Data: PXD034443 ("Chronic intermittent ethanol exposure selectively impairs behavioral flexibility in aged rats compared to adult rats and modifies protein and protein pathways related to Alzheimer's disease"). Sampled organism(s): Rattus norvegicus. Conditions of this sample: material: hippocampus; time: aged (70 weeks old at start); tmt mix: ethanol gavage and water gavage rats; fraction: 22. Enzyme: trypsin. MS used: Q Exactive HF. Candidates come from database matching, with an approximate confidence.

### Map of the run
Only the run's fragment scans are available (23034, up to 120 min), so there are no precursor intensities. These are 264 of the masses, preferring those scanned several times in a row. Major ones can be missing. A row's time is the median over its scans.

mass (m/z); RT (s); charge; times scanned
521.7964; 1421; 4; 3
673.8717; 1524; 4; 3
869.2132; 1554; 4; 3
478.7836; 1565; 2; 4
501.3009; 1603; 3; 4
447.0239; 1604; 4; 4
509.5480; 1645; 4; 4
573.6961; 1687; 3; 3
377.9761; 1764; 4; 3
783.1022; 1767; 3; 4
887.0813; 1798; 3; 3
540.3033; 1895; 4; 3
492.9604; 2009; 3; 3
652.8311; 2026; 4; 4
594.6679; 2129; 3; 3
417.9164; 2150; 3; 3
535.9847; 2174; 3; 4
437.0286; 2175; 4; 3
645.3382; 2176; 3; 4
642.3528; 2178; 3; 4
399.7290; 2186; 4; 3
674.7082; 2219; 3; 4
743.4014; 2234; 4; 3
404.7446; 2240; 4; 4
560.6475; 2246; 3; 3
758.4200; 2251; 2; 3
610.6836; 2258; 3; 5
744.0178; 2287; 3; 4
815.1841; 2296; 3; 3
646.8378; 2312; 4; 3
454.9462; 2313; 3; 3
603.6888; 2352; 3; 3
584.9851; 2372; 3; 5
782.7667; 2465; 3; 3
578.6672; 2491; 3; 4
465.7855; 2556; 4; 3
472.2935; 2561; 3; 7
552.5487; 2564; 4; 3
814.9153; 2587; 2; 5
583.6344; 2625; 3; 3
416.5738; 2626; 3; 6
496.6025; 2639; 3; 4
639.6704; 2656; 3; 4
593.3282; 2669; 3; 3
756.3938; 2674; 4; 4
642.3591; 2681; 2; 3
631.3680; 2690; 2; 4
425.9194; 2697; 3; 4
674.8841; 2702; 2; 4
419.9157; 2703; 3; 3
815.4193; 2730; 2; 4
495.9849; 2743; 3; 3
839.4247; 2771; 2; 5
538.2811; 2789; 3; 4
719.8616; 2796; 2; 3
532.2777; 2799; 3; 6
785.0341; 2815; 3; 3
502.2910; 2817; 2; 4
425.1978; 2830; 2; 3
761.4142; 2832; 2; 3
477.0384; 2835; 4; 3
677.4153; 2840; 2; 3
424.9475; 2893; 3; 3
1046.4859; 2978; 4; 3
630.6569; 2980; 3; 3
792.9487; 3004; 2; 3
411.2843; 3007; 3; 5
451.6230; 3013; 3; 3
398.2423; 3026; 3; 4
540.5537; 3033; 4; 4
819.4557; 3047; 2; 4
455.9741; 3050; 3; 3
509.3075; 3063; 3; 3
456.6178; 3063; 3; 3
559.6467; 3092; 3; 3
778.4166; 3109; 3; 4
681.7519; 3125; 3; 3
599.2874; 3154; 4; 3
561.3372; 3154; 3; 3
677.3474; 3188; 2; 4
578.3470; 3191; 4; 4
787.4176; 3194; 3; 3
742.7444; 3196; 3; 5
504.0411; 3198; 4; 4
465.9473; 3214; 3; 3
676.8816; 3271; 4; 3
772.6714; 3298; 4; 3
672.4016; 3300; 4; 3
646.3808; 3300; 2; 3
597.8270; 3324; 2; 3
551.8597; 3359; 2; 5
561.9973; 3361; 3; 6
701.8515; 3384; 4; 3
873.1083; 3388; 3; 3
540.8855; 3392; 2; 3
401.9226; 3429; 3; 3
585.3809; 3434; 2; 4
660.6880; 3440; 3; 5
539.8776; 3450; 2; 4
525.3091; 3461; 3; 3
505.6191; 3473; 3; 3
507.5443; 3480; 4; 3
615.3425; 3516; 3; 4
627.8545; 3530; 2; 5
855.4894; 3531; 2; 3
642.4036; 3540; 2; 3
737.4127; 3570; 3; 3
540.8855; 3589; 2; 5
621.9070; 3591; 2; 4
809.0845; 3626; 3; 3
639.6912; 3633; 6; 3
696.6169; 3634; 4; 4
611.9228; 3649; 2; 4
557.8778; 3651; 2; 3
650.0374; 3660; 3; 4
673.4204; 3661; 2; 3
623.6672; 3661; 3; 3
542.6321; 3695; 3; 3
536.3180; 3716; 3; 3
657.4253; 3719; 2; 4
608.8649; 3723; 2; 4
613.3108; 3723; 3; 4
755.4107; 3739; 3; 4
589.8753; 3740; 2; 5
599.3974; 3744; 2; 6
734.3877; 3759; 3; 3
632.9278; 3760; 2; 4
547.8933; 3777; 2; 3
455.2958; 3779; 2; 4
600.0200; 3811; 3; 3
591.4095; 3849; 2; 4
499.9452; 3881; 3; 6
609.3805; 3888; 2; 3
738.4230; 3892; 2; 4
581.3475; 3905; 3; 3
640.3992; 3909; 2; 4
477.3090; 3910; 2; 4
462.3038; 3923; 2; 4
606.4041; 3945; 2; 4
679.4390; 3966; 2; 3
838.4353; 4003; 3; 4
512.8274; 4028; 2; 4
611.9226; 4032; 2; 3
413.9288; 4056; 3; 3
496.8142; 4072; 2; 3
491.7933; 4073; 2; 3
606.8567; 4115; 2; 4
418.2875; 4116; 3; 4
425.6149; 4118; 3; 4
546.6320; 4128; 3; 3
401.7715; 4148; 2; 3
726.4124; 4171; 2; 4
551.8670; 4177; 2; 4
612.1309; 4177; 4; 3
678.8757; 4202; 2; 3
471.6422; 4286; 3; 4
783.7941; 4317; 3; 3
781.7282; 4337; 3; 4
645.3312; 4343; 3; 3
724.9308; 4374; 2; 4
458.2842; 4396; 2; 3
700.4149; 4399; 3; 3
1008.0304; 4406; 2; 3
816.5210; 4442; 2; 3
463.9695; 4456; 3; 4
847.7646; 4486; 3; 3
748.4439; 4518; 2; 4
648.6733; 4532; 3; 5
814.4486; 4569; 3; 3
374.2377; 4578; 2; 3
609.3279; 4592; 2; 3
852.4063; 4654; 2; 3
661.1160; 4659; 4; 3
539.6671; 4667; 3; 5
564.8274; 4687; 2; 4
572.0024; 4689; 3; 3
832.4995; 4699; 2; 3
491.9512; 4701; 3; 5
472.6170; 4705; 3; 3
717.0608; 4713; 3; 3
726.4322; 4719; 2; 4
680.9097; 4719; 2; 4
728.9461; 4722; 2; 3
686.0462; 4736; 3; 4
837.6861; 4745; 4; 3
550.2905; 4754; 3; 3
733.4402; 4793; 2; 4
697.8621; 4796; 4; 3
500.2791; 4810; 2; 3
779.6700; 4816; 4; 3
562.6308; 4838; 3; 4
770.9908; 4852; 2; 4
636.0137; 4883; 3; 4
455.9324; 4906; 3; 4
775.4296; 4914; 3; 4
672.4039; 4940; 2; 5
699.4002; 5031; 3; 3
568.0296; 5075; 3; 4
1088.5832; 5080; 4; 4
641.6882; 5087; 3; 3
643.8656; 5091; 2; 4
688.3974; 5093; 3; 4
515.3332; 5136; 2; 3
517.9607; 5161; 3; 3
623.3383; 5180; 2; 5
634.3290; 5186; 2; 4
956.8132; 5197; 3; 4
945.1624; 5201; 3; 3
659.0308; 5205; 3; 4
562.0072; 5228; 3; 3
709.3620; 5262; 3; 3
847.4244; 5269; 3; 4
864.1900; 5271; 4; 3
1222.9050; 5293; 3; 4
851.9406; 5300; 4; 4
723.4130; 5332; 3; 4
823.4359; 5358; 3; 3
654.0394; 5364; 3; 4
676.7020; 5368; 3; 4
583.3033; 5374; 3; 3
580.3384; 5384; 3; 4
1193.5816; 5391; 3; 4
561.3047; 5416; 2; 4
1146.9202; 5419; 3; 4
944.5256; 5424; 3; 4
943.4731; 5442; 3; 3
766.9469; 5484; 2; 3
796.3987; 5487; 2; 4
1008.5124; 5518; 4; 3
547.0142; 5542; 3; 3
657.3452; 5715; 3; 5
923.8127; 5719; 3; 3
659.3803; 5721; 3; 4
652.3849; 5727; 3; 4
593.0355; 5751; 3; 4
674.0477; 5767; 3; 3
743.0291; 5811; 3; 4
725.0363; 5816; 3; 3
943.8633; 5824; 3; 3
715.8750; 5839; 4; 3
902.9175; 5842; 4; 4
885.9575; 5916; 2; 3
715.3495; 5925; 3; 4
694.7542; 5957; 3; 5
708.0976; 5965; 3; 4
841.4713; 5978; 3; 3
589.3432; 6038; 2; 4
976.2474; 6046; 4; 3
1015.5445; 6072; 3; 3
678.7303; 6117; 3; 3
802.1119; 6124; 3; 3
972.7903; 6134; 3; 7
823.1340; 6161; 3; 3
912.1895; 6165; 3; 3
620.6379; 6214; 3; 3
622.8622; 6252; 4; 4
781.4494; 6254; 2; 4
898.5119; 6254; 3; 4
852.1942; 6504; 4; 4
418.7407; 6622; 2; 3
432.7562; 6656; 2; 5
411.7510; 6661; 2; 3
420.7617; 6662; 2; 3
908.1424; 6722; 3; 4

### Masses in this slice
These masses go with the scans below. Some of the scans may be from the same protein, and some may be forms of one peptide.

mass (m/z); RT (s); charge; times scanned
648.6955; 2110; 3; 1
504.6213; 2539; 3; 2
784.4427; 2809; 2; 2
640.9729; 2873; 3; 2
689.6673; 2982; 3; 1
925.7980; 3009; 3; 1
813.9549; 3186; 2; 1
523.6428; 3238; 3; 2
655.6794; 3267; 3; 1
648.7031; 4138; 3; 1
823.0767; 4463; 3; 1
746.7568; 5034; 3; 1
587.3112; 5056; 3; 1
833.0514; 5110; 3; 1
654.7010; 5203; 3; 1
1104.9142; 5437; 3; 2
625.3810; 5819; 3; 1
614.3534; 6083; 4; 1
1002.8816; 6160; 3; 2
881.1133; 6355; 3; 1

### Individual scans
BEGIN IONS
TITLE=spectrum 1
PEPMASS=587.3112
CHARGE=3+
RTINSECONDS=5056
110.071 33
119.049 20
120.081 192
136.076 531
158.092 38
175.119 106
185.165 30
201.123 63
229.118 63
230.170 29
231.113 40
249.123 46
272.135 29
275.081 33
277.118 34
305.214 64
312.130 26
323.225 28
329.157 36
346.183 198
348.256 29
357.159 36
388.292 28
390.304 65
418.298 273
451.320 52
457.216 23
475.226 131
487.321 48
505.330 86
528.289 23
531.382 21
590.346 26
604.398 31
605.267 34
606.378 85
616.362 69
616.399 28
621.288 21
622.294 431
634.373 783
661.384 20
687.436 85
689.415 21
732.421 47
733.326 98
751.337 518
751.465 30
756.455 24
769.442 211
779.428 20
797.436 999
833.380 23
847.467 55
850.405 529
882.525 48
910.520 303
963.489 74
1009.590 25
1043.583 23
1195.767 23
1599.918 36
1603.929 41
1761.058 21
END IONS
Annotated peaks: 797.436 b4; 634.373 b3; 136.076 imm Y; 850.405 y7; 751.337 y6; 622.294 y5; 910.520 b5; 418.298 b1; 769.442 a4; 346.183 y3; 120.081 imm F; 475.226 y4; 175.119 y1; 733.326 y6-18; 505.330 b2; 606.378 a3; 963.489 y8; 616.362 b3-18; 390.304 a1; 305.214 whole tag; 201.123 VE-28 internal; 229.118 VE internal; 487.321 b2-18; 882.525 a5; 249.123 EF-28 internal; 158.092 y1-17; 329.157 y3-17; 277.118 EF internal; 605.267 y5-17; 272.135 y2-17; 1009.590 b6; 457.216 y4-18; 833.380 y7-17; 779.428 b4-18
Hits: {"[TMTpro]-ISEYIVEFEGNR": "high, 99%"}

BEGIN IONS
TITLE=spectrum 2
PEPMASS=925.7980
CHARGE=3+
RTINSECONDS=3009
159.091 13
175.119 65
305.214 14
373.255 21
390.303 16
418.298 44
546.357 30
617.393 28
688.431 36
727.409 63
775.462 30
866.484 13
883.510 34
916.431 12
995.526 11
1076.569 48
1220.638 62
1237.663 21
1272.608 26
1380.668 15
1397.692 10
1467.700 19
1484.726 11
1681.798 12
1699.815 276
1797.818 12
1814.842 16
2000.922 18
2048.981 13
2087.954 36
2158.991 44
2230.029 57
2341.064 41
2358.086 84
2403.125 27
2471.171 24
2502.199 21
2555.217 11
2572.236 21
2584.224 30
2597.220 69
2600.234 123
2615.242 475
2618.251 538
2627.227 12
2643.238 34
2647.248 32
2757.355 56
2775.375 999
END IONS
Annotated peaks: 2775.375 precursor; 1699.815 y15; 2358.086 y21; 175.119 y1; 727.409 y7; 1220.638 y11-17; 2230.029 y20; 1076.569 b7; 418.298 b1; 2158.991 y19; 2341.064 y21-17; 2087.954 y18; 688.431 b4; 883.510 y8; 775.462 b5; 546.357 b2; 2584.224 b21-17; 617.393 b3; 2403.125 b19; 1237.663 y11; 2502.199 b20; 373.255 y3; 1467.700 y13-17; 2000.922 y17; 390.303 a1; 1814.842 y16; 1380.668 y12-17; 305.214 whole tag; 866.484 y8-17; 2048.981 b15; 159.091 imm W; 1681.798 y15-18; 1797.818 y16-17; 1484.726 y13; 995.526 y9-17; 1397.692 y12
Hits: {"[TMTpro]-LQAASWDSQSC[Carbamidomethyl]PQERPAGEVVR": "high, 99%"}

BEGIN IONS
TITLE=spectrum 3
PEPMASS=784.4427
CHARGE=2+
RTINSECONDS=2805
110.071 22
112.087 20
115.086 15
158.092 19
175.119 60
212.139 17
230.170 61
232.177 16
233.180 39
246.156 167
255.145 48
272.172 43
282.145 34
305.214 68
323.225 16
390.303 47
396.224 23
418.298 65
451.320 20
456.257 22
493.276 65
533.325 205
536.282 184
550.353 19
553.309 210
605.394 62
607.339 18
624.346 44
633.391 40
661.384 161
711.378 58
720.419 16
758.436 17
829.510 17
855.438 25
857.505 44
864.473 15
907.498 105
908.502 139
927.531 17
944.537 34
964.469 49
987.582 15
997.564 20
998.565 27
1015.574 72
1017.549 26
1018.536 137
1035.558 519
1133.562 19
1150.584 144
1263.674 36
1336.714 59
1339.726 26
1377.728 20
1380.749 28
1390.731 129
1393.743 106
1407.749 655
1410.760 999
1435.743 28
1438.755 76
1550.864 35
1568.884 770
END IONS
Annotated peaks: 1035.558 y10; 553.309 y5; 533.325 b2; 536.282 y5-17; 661.384 b3; 1150.584 y11; 1018.536 y10-17; 907.498 y9; 1015.574 b7; 305.214 whole tag; 418.298 b1; 175.119 y1; 711.378 y7; 255.145 y2-17; 390.303 a1; 857.505 b5; 624.346 y6; 272.172 y2; 633.391 a3; 944.537 b6; 282.145 PPS internal; 1017.549 y10-18; 456.257 y4; 997.564 b7-18; 112.087 imm R-17; 1133.562 y11-17; 158.092 y1-17; 829.510 a5; 758.436 b4; 987.582 a7
Hits: {"[TMTpro]-LDQPVSAPPSPR": "high, 99%"}

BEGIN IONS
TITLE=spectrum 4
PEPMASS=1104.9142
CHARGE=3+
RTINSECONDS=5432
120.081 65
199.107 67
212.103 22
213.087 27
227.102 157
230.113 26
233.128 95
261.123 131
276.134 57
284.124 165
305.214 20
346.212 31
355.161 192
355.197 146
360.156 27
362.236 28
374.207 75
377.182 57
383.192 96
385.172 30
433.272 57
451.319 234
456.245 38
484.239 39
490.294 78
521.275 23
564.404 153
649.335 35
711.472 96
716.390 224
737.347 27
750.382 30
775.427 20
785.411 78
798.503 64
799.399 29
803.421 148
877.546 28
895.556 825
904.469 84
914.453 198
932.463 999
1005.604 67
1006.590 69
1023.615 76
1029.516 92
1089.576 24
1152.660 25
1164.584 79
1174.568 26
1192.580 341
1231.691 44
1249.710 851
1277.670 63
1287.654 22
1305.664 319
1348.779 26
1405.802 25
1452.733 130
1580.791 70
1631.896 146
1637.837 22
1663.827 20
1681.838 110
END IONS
Annotated peaks: 932.463 b7; 1249.710 y8; 895.556 y5; 1192.580 b9; 1305.664 b10; 451.319 y1; 716.390 b5; 914.453 b7-18; 355.161 PEQ internal; 284.124 GPE internal; 227.102 PE internal; 564.404 y2; 803.421 b6; 1631.896 y12; 261.123 PY internal; 1452.733 b11; 1681.838 b13; 711.472 y3; 383.192 PEGV internal; 233.128 PY-28 internal; 1029.516 b8; 904.469 a7; 1164.584 a9; 785.411 b6-18; 490.294 b3; 1023.615 y6; 374.207 PYI internal; 1580.791 b12; 1006.590 y6-17; 1005.604 y6-18; 199.107 TP internal; 120.081 imm F; 798.503 y4; 1277.670 a10; 433.272 b2; 276.134 FQ internal; 377.182 FQT internal; 1231.691 y8-18; 649.335 PYIFQ internal; 750.382 PYIFQT internal; 385.172 TPEG internal; 877.546 y5-18; 362.236 b1; 1174.568 b9-18; 230.113 QT internal; 1348.779 y9; 1152.660 y7; 1405.802 y10; 521.275 PYIF internal; 212.103 QT-18 internal; 1287.654 b10-18; 1663.827 b13-18; 775.427 a6; 305.214 whole tag
Hits: {"[TMTpro]-GAGPESEPYIFQTPEGVPEQPSFLK[TMTpro]": "high, 99%"}

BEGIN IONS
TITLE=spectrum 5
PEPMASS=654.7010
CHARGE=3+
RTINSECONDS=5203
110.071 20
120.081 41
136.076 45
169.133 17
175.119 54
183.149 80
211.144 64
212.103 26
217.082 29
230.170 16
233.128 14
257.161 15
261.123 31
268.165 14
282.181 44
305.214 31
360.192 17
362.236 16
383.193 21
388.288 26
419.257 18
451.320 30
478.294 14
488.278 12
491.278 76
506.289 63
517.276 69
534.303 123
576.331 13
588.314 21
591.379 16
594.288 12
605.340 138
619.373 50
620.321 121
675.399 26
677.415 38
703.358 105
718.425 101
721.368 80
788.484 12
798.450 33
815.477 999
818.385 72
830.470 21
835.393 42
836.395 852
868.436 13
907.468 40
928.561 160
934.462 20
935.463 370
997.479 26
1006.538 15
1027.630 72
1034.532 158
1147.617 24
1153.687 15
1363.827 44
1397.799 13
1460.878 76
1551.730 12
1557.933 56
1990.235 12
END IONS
Annotated peaks: 815.477 y7; 836.395 b5; 935.463 b6; 928.561 y8; 1034.532 b7; 605.340 y5; 534.303 y4; 620.321 b3; 703.358 b4-18; 718.425 y6; 721.368 b4; 183.149 LP-28 internal; 491.278 b2; 818.385 b5-18; 1027.630 y9; 517.276 y4-17; 211.144 LP internal; 175.119 y1; 136.076 imm Y; 282.181 PLA internal; 907.468 a6; 798.450 y7-17; 261.123 PY internal; 305.214 whole tag; 217.082 TD internal; 1147.617 b8; 588.314 y5-17; 360.192 PYV internal; 362.236 b1; 1006.538 a7; 257.161 y2-17; 233.128 PY-28 internal
Hits: {"[TMTpro]-GEETDVVLPLAPYVR": "high, 99%"}

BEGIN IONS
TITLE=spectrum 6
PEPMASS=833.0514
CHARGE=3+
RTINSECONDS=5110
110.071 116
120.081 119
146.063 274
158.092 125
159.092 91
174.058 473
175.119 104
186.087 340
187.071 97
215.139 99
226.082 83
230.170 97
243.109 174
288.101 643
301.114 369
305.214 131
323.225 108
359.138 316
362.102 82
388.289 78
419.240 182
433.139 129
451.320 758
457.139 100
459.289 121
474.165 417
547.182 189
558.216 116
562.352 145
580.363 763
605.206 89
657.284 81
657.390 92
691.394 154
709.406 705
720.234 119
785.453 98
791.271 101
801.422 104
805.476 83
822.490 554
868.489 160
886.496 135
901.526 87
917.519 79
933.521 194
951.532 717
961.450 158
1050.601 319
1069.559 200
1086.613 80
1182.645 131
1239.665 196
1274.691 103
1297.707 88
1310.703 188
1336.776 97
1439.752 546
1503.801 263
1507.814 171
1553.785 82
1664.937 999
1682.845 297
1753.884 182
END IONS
Annotated peaks: 580.363 y2; 451.320 y1; 951.532 y5; 709.406 y3; 288.101 b2; 822.490 y4; 174.058 b1; 474.165 b4; 301.114 NAD internal; 186.087 NA internal; 1050.601 y6; 359.138 b3; 146.063 a1; 933.521 y5-18; 243.109 NQ internal; 691.394 y3-18; 562.352 y2-18; 305.214 whole tag; 433.139 ADMD internal; 158.092 NA-28 internal; 720.234 b6; 1274.691 y8-18; 791.271 b7; 457.139 b4-17; 187.071 AD internal; 605.206 b5; 362.102 DMD internal
Hits: {"[Acetyl]-MNADMDAVDAENQVELEEK[TMTpro]": "high, 99%"}

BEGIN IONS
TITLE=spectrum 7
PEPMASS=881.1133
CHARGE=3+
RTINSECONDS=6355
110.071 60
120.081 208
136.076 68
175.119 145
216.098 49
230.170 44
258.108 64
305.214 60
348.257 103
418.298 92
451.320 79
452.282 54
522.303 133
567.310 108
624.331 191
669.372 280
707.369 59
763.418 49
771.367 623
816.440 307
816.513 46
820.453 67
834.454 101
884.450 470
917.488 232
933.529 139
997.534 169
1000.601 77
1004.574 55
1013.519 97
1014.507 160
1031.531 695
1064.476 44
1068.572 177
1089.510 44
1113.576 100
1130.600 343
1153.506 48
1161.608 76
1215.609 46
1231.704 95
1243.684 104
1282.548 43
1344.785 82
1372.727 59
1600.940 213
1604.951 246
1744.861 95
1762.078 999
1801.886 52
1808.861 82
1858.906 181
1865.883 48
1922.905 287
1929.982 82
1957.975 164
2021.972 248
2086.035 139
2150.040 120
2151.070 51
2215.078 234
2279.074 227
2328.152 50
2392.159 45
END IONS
Annotated peaks: 816.440 b5-18; 120.081 imm F; 175.119 y1; 933.529 b6; 834.454 b5; 1161.608 b8; 305.214 whole tag; 763.418 b4; 1153.506 y9; 1089.510 y9-64
Hits: {"[TMTpro]-TLEDAVNNIITFLGM[Oxidation]QPC[Carbamidomethyl]ER": "fairly high, 90%"}

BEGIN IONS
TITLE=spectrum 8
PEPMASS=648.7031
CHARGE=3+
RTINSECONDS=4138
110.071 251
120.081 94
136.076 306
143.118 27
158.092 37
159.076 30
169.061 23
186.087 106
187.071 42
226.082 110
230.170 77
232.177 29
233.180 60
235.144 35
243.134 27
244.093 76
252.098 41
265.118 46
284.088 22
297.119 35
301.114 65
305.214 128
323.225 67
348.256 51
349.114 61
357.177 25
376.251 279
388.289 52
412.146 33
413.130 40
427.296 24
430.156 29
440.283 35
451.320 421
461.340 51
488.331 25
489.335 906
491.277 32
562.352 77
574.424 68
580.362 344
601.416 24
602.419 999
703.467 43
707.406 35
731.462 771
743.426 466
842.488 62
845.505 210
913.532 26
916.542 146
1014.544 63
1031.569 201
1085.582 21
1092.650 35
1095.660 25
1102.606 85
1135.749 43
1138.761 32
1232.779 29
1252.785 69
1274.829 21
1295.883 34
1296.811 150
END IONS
Annotated peaks: 602.419 b3; 489.335 b2; 731.462 b4; 743.426 y3; 451.320 y1; 580.362 y2; 136.076 imm Y; 376.251 b1; 845.505 b5; 1031.569 b7; 916.542 b6; 305.214 whole tag; 226.082 EN-18 internal; 186.087 NA internal; 1102.606 b8; 562.352 y2-18; 244.093 EN internal; 574.424 a3; 301.114 NAD internal; 1014.544 b7-17; 842.488 y4; 348.256 a1; 461.340 a2; 703.467 a4; 187.071 AD internal; 158.092 NA-28 internal; 159.076 AD-28 internal; 430.156 ENAD internal; 243.134 IE internal; 913.532 y5; 357.177 IEN internal; 1085.582 b8-17
Hits: {"[TMTpro]-ALIENADAVYEK[TMTpro]": "high, 99%"}

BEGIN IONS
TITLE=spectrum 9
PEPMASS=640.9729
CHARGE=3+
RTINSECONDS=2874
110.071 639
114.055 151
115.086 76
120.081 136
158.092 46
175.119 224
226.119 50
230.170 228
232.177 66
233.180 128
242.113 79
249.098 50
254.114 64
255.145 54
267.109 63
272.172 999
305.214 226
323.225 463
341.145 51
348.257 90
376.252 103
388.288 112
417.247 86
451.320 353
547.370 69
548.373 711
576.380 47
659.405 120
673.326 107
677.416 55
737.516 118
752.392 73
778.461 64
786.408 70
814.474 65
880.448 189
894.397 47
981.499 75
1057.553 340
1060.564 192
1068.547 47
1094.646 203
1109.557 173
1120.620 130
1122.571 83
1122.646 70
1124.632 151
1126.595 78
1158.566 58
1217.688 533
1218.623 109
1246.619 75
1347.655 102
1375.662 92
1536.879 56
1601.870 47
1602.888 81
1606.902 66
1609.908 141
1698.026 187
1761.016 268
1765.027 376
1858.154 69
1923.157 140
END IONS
Annotated peaks: 272.172 y2; 175.119 y1; 114.055 b1; 673.326 y7; 242.113 b2; 786.408 y8; 255.145 y2-17; 1068.547 y11; 158.092 y1-17
Hits: {"[Acetyl]-AQPSSPGGEGPQLGATGDPR": "fairly high, 90%"}

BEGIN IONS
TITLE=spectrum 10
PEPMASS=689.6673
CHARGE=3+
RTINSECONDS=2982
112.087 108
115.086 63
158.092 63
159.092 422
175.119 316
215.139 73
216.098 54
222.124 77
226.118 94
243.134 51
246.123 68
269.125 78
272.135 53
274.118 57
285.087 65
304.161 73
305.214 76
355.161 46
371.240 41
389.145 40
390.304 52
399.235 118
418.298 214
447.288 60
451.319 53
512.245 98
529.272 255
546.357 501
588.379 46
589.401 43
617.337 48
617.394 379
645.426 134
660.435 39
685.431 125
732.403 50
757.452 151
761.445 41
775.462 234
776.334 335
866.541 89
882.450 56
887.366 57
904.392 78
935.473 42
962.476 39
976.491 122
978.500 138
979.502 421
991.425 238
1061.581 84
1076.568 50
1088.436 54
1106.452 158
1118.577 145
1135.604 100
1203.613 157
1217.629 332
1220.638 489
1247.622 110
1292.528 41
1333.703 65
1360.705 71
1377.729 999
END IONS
Compared with scan 2, the neutral mass is about 708.39 Da lighter. Recurring here: that scan's b1, b2, b3, b5, b7 and y1. Shifted by that mass: that scan's y11 to 529.272 (y4 here), y13 to 776.334 (y6 here), y15 to 991.425 (y8 here), y16 to 1106.452 (y9 here), y17 to 1292.528 (y10 here).
Annotated peaks: 546.357 b2; 159.092 imm W; 617.394 b3; 776.334 y6; 175.119 y1; 529.272 y4; 991.425 y8; 775.462 b5; 418.298 b1; 1106.452 y9; 757.452 b5-18; 112.087 imm R-17; 512.245 y4-17; 226.118 PQ internal; 904.392 y7; 305.214 whole tag; 304.161 y2; 246.123 SW-28 internal; 158.092 y1-17; 274.118 SW internal; 887.366 y7-17; 1088.436 y9-18; 216.098 SQ internal; 390.304 a1; 1076.568 b7; 355.161 PQE internal; 589.401 a3; 1292.528 y10; 389.145 SWD internal
Hits: {"[TMTpro]-LQAASWDSQSC[Carbamidomethyl]PQER": "high, 99%"}

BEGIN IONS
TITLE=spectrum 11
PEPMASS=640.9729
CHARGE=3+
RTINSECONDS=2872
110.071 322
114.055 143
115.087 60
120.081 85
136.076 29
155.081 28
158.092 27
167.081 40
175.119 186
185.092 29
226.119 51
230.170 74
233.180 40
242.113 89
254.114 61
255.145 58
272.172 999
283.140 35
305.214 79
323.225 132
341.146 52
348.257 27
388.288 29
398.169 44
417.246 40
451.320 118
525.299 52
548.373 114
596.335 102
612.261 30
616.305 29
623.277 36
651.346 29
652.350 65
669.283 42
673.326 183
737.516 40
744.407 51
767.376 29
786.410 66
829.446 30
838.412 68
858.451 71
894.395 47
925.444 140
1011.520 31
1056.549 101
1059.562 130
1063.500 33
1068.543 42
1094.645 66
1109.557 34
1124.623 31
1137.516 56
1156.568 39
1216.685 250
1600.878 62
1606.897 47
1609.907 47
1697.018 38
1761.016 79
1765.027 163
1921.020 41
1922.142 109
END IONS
The same precursor as scan 9 and at about the same time. Shared peaks include that scan's b1, b2, y1, y2, y7, y8 and y11.
Annotated peaks: 272.172 y2; 175.119 y1; 673.326 y7; 114.055 b1; 242.113 b2; 786.410 y8; 255.145 y2-17; 341.146 PGGE internal; 398.169 PGGEG internal; 1068.543 y11; 283.140 GPQ internal; 1011.520 y10; 616.305 y6; 158.092 y1-17
Hits: {"[Acetyl]-AQPSSPGGEGPQLGATGDPR": "fairly high, 90%"}

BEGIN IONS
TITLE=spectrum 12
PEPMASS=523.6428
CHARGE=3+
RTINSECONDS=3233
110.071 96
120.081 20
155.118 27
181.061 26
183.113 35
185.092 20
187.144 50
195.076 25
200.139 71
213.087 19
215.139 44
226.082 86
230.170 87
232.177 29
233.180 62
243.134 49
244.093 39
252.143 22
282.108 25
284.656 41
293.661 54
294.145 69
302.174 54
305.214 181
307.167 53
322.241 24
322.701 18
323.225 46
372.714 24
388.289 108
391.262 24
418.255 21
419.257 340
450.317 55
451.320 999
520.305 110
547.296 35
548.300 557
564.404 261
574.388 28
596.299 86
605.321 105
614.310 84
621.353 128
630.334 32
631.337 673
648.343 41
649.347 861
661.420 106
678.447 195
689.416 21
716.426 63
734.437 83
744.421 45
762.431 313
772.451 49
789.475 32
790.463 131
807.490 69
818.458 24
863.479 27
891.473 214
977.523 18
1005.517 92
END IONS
Annotated peaks: 451.320 y1; 649.347 b3; 631.337 b3-18; 548.300 b2; 419.257 b1; 762.431 b4; 564.404 y2; 891.473 b5; 678.447 y3; 305.214 whole tag; 790.463 y4-17; 621.353 a3; 520.305 a2; 661.420 y3-17; 1005.517 b6; 226.082 EN-18 internal; 734.437 a4; 807.490 y4; 187.144 TL-28 internal; 243.134 LE internal; 744.421 b4-18; 215.139 TL internal; 244.093 EN internal; 789.475 y4-18; 863.479 a5; 391.262 a1; 977.523 a6
Hits: {"[TMTpro]-NETLENLK[TMTpro]": "high, 99%"}

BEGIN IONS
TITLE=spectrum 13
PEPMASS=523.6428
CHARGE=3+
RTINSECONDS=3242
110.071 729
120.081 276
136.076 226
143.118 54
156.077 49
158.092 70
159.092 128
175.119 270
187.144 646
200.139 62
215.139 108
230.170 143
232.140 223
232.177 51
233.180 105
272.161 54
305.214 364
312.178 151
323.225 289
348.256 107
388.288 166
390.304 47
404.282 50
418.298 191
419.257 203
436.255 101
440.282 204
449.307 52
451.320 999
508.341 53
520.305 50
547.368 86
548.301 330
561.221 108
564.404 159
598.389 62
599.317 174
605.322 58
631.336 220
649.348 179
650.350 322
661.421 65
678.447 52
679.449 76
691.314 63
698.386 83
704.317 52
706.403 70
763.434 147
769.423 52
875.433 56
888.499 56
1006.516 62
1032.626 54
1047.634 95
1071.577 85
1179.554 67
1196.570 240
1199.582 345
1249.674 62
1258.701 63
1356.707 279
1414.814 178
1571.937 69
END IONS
The same precursor as scan 12 and at about the same time. Shared peaks include scan 12's b1, b2, b3, y1, y2 and y3.
Annotated peaks: 451.320 y1; 305.214 whole tag; 548.301 b2; 631.336 b3-18; 419.257 b1; 649.348 b3; 564.404 y2; 661.421 y3-17; 678.447 y3; 520.305 a2
Hits: {"[TMTpro]-NETLENLK[TMTpro]": "high, 99%"}

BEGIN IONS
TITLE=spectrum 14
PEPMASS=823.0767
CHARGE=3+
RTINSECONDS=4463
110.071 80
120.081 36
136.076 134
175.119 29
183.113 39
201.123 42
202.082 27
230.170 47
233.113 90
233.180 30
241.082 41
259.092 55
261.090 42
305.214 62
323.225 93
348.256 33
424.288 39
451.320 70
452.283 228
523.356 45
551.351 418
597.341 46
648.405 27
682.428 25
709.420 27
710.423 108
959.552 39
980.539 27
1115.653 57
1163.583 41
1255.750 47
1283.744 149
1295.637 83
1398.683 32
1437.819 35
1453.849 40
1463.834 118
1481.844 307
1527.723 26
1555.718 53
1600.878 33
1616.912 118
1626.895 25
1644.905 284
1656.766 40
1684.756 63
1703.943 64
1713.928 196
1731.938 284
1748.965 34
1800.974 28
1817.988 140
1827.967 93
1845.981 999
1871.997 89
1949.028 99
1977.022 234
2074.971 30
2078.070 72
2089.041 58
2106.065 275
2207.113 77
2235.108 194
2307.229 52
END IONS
Annotated peaks: 1845.981 b14; 551.351 b2; 1481.844 b11; 1731.938 b13; 1644.905 b12; 2106.065 b16; 1977.022 b15; 452.283 b1; 1713.928 b13-18; 2235.108 b17; 1283.744 b9; 1817.988 a14; 136.076 imm Y; 1616.912 a12; 1463.834 b11-18; 1949.028 a15; 1827.967 b14-18; 233.113 y2; 2207.113 a17; 2078.070 a16; 1703.943 a13; 305.214 whole tag; 2089.041 b16-17; 1115.653 b7; 259.092 EE internal; 1255.750 a9; 523.356 a2; 261.090 ME internal; 241.082 EE-18 internal; 1453.849 a11; 959.552 b6; 424.288 a1; 120.081 imm F; 202.082 SN internal; 648.405 b3; 1626.895 b12-18
Hits: {"[TMTpro]-FVPPVDRPAPTYSNMEEVD": "high, 99%"}

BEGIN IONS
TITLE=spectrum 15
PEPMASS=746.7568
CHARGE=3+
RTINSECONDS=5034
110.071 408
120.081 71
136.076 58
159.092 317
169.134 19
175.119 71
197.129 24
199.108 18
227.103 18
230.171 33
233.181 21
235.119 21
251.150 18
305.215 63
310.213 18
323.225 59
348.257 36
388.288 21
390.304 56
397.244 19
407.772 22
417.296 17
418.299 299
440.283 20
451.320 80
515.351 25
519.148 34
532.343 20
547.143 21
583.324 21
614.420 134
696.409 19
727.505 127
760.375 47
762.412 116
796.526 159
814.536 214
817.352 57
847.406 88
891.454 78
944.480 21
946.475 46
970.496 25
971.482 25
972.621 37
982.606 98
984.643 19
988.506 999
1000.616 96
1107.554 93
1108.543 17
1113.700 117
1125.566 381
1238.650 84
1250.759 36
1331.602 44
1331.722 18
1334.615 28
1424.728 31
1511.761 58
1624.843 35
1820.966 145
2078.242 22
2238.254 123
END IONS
Annotated peaks: 988.506 y9; 110.071 imm H; 1125.566 y10; 159.092 imm W; 418.299 b1; 814.536 b5; 796.526 b5-18; 1820.966 y16; 614.420 b3; 727.505 b4; 2238.254 precursor; 1113.700 b7; 762.412 y7; 982.606 b6-18; 1000.616 b6; 1107.554 y10-18; 1238.650 y11; 891.454 y8; 175.119 y1; 305.215 whole tag; 1511.761 y13; 390.304 a1; 972.621 a6; 1250.759 b8; 1624.843 y14; 1424.728 y12; 970.496 y9-18; 971.482 y9-17; 515.351 b2; 197.129 PV internal; 583.324 PVLSW internal; 235.119 HP internal; 397.244 PVLS internal; 169.134 PV-28 internal; 696.409 PVLSWI internal; 227.103 PE internal; 310.213 PVL internal; 199.108 PE-28 internal; 251.150 IH internal; 1108.543 y10-17
Hits: {"[TMTpro]-IPVLSWIHPESQATVTR": "high, 99%"}

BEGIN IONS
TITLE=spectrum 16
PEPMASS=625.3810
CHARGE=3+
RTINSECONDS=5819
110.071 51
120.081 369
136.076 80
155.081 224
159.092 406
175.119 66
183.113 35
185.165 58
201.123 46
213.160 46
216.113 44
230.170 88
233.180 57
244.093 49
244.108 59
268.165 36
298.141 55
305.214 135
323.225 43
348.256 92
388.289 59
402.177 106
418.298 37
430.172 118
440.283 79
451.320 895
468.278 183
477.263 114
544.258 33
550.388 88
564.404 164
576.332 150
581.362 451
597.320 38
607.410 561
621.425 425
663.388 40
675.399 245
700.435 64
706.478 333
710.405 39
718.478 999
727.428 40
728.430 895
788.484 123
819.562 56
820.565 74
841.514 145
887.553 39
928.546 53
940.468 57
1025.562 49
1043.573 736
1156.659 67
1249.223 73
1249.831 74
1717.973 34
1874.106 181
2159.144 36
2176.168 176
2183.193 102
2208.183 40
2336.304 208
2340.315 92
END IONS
Annotated peaks: 718.478 y4; 451.320 y1; 728.430 b3; 1043.573 b6; 581.362 b2; 621.425 y3; 120.081 imm F; 155.081 PG internal; 468.278 b1; 564.404 y2; 841.514 b4; 305.214 whole tag; 136.076 imm Y; 440.283 a1; 1156.659 b7; 700.435 a3; 928.546 b5; 1025.562 b6-18; 201.123 LS internal; 268.165 LPG internal; 183.113 LS-18 internal
Hits: {"[TMTpro]-YLFLSDLPGIK[TMTpro]": "high, 99%"}

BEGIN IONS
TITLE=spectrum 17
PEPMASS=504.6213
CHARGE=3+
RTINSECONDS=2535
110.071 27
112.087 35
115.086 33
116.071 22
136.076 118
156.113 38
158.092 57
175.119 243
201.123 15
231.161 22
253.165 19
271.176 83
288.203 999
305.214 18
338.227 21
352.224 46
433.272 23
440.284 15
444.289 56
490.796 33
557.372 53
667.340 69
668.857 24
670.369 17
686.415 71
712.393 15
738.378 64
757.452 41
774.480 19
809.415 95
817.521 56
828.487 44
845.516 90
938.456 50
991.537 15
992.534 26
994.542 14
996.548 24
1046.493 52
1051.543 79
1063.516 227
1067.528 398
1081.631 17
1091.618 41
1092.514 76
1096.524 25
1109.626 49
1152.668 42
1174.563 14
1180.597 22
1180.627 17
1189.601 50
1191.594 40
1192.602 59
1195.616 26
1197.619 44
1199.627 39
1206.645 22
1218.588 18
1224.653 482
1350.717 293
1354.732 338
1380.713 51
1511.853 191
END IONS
Annotated peaks: 288.203 y2; 1224.653 b8; 175.119 y1; 1511.853 precursor; 136.076 imm Y; 809.415 y7; 845.516 b5; 271.176 y2-17; 1051.543 y9; 686.415 b3-17; 667.340 y5; 738.378 y6; 158.092 y1-17; 817.521 a5; 557.372 b2-17; 938.456 y8; 1109.626 b7; 352.224 b3(2+); 828.487 b5-17; 757.452 b4-17; 1091.618 b7-18; 112.087 imm R-17; 1206.645 b8-18; 231.161 b1(2+); 774.480 b4; 305.214 whole tag; 1081.631 a7
Hits: {"[TMTpro]-RLEAAYTDLR": "high, 99%"}

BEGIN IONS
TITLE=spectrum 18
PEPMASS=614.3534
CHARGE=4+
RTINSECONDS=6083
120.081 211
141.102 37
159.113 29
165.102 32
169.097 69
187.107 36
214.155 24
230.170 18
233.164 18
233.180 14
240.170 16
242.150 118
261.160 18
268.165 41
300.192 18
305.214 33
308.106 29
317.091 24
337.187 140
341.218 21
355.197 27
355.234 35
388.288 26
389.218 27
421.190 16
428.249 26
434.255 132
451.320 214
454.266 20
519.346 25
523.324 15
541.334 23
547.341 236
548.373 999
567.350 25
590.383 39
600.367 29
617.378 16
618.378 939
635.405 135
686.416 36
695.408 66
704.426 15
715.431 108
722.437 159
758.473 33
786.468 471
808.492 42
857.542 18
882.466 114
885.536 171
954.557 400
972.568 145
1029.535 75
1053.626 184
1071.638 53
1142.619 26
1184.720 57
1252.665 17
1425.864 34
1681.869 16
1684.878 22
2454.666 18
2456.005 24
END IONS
Annotated peaks: 548.373 y2; 618.378 b3; 786.468 b5; 954.557 b7-18; 547.341 b2; 451.320 y1; 120.081 imm F; 1053.626 b8-18; 885.536 b6; 722.437 y4; 972.568 b7; 635.405 y3; 434.255 b1; 242.150 LQ internal; 882.466 y5; 715.431 b4; 1029.535 y6; 169.097 AP internal; 1184.720 b9; 1071.638 b8; 268.165 PAV internal; 590.383 a3; 141.102 AP-28 internal; 187.107 VS internal; 355.234 LQL internal; 1425.864 b11; 758.473 a5; 305.214 whole tag; 159.113 VS-28 internal; 600.367 b3-18; 308.106 FC[Carbamidomethyl] internal; 389.218 QLF internal; 355.197 PAVS internal; 1142.619 y7; 428.249 SVLQ internal; 567.350 PAVSVL internal; 519.346 a2; 214.155 LQ-28 internal; 341.218 VLQ internal; 454.266 PAVSV internal; 261.160 LF internal; 857.542 a6; 300.192 SVL internal; 233.164 LF-28 internal; 1252.665 y8-18; 421.190 LFC[Carbamidomethyl] internal; 704.426 y4-18
Hits: {"[TMTpro]-ELAPAVSVLQLFC[Carbamidomethyl]SSPK[TMTpro]": "high, 99%"}

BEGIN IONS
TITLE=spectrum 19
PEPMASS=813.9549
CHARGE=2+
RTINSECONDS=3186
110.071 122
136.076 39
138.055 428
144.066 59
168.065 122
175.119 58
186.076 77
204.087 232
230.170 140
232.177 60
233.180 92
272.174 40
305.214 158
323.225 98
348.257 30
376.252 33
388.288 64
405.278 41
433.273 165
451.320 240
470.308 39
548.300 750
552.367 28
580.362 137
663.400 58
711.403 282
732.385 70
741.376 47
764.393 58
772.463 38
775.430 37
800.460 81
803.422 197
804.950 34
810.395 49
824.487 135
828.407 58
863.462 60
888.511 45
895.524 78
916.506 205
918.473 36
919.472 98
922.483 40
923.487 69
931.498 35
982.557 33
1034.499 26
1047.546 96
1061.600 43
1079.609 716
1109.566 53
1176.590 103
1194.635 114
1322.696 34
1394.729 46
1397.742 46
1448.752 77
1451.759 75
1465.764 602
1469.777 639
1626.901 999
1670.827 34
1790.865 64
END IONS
Annotated peaks: 1626.901 precursor; 548.300 b2; 1079.609 y7; 711.403 y3; 451.320 y1; 916.506 b6; 803.422 b5; 433.273 b1; 305.214 whole tag; 580.362 y2; 824.487 y4; 1194.635 y8; 1176.590 b8; 1047.546 b7; 895.524 y5; 732.385 b4; 888.511 a6; 1061.600 y7-18; 405.278 a1; 775.430 a5; 804.950 precursor-18(2+); 982.557 y6
Hits: {"[TMTpro]-QDPSAIMEK[TMTpro]": "high, 99%"}

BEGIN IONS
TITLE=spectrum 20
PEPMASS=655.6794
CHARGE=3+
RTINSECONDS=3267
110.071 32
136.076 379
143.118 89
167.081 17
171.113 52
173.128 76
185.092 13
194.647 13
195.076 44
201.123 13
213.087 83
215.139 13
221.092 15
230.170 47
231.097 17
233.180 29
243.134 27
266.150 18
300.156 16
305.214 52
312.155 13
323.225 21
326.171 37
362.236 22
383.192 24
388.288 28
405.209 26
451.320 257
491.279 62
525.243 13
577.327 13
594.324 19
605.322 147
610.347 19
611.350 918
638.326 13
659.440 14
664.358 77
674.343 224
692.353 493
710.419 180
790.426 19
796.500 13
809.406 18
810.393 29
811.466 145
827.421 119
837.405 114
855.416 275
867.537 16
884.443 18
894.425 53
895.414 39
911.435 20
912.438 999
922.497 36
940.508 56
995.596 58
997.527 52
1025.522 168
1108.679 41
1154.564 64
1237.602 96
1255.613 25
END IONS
Annotated peaks: 912.438 b6; 611.350 y2; 692.353 b4; 136.076 imm Y; 855.416 b5; 451.320 y1; 674.343 b4-18; 710.419 y3; 1025.522 b7; 605.322 b3; 811.466 y4; 827.421 a5; 837.405 b5-18; 1237.602 b9-18; 143.118 GL-28 internal; 213.087 ET-18 internal; 664.358 a4; 173.128 TV-28 internal; 1154.564 b8; 491.279 b2; 940.508 y5; 894.425 b6-18; 171.113 GL internal; 305.214 whole tag; 997.527 a7; 895.414 b6-17; 922.497 y5-18; 243.134 LE internal; 1255.613 b9; 362.236 b1; 594.324 y2-17; 884.443 a6; 231.097 ET internal; 300.156 GLE internal; 221.092 YG internal; 201.123 TV internal; 215.139 LE-28 internal; 577.327 a3
Hits: {"[TMTpro]-GENSYGLETVC[Carbamidomethyl]K[TMTpro]": "high, 99%"}

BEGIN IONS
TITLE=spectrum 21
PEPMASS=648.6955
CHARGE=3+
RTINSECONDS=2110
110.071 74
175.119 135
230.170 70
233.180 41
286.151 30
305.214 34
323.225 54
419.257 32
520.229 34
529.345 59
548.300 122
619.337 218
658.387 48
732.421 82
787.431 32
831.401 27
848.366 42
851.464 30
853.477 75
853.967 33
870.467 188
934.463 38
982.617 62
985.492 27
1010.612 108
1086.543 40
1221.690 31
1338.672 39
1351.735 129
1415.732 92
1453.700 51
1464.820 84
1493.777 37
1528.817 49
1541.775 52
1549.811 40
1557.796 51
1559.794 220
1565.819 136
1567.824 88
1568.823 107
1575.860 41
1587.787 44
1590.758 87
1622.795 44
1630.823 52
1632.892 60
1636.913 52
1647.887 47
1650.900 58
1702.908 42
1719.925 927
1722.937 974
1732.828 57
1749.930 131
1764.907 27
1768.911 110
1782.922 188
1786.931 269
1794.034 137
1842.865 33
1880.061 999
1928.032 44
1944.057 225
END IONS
Annotated peaks: 870.467 y7-64; 1565.819 y10-17; 175.119 y1; 1351.735 b7-64; 1010.612 b4; 1415.732 b7; 1464.820 b8-64; 982.617 a4; 529.345 y4; 1528.817 b8; 658.387 y5; 1086.543 y9-64; 934.463 y7; 305.214 whole tag; 787.431 y6; 286.151 y2-17; 985.492 y8-64
Hits: {"[TMTpro]-GK[TMTpro]TDM[Oxidation]EEIIQR": "fairly high, 90%"}

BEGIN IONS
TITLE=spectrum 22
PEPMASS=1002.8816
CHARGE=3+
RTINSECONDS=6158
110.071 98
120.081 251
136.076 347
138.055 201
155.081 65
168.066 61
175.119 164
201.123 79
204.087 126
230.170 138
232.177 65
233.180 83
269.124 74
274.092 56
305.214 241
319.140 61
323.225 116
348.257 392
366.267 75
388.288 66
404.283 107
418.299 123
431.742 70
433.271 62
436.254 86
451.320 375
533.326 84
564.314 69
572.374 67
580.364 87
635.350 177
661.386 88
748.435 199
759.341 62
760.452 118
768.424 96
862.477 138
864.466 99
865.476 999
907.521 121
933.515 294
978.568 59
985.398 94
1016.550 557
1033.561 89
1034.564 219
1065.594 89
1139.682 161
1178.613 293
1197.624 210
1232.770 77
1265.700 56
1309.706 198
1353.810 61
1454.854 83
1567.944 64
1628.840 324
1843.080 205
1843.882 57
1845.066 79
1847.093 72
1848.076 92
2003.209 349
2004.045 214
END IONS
Annotated peaks: 865.476 y5; 1016.550 b7-18; 451.320 y1; 136.076 imm Y; 1628.840 b12; 933.515 b6; 120.081 imm F; 305.214 whole tag; 1034.564 b7; 1197.624 b8; 748.435 b4; 635.350 b3; 862.477 b5; 768.424 y4; 1065.594 y7; 580.364 y2; 201.123 TV internal; 564.314 b2; 155.081 PG internal; 433.271 b1; 319.140 FNG internal; 978.568 y6; 1265.700 y9
Hits: {"[TMTpro]-QMALNATYIFNGLTVSIPGMEK[TMTpro]": "high, 99%"}

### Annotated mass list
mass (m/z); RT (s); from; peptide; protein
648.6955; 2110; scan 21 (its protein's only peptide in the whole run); [TMTpro]-GK[TMTpro]TDM[Oxidation]EEIIQR; Paip1 (rests on one peptide)
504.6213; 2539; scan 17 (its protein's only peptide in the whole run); [TMTpro]-RLEAAYTDLR; Tbca (rests on one peptide)
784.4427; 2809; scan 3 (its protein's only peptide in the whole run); [TMTpro]-LDQPVSAPPSPR; Ccdc6 (rests on one peptide)
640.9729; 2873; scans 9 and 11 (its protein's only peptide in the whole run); [Acetyl]-AQPSSPGGEGPQLGATGDPR; Spire1 (rests on one peptide)
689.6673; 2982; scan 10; [TMTpro]-LQAASWDSQSC[Carbamidomethyl]PQER; Mlc1
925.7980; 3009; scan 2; [TMTpro]-LQAASWDSQSC[Carbamidomethyl]PQERPAGEVVR; Mlc1
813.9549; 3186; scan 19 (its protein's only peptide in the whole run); [TMTpro]-QDPSAIMEK[TMTpro]; Tnfrsf21 (rests on one peptide)
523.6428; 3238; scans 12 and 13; [TMTpro]-NETLENLK[TMTpro]; Plcl2
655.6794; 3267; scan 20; [TMTpro]-GENSYGLETVC[Carbamidomethyl]K[TMTpro]; Mtmr2
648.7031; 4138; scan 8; [TMTpro]-ALIENADAVYEK[TMTpro]; Plcl2
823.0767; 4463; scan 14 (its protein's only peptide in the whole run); [TMTpro]-FVPPVDRPAPTYSNMEEVD; Usp19 (rests on one peptide)
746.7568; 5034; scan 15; [TMTpro]-IPVLSWIHPESQATVTR; Mtmr2
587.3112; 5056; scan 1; [TMTpro]-ISEYIVEFEGNR; Chl1
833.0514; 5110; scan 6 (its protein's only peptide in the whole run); [Acetyl]-MNADMDAVDAENQVELEEK[TMTpro]; Scoc (rests on one peptide)
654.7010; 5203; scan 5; [TMTpro]-GEETDVVLPLAPYVR; Chl1
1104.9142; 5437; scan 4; [TMTpro]-GAGPESEPYIFQTPEGVPEQPSFLK[TMTpro]; Chl1
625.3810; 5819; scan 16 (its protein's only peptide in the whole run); [TMTpro]-YLFLSDLPGIK[TMTpro]; Dmac2l (rests on one peptide)
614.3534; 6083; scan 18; [TMTpro]-ELAPAVSVLQLFC[Carbamidomethyl]SSPK[TMTpro]; Copg2 (or a close relative)
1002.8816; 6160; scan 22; [TMTpro]-QMALNATYIFNGLTVSIPGMEK[TMTpro]; Copg2
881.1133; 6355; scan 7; [TMTpro]-TLEDAVNNIITFLGM[Oxidation]QPC[Carbamidomethyl]ER; Copg2

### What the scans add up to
- Scans 1, 4 and 5: 3 peptides of Neural cell adhesion molecule L1-like protein (Chl1, M0RC17). These scans cover residues 657-668, 682-696 and 914-938 of its 1224 residues.
- Scans 2 and 10: 2 peptides of Modulator of VRAC current 1 (Mlc1, D4ABB2). These scans cover residues 376-397 of its 418 residues.
- Scans 7, 18 and 22: 3 peptides of Coatomer subunit gamma (Copg2, A0ABK0L4I3). These scans cover residues 299-315, 554-575 and 808-827 of its 886 residues. 1 of the peptides could also come from a close relative.
- Scans 8, 12 and 13: 2 peptides of Phosphoinositide phospholipase C (Plcl2, F1M324). These scans cover residues 1014-1025 and 1080-1087 of its 1128 residues.
- Scans 15 and 20: 2 peptides of Phosphatidylinositol-3,5-bisphosphate 3-phosphatase MTMR2 (Mtmr2, A6JN73). These scans cover residues 145-156 and 267-283 of its 643 residues.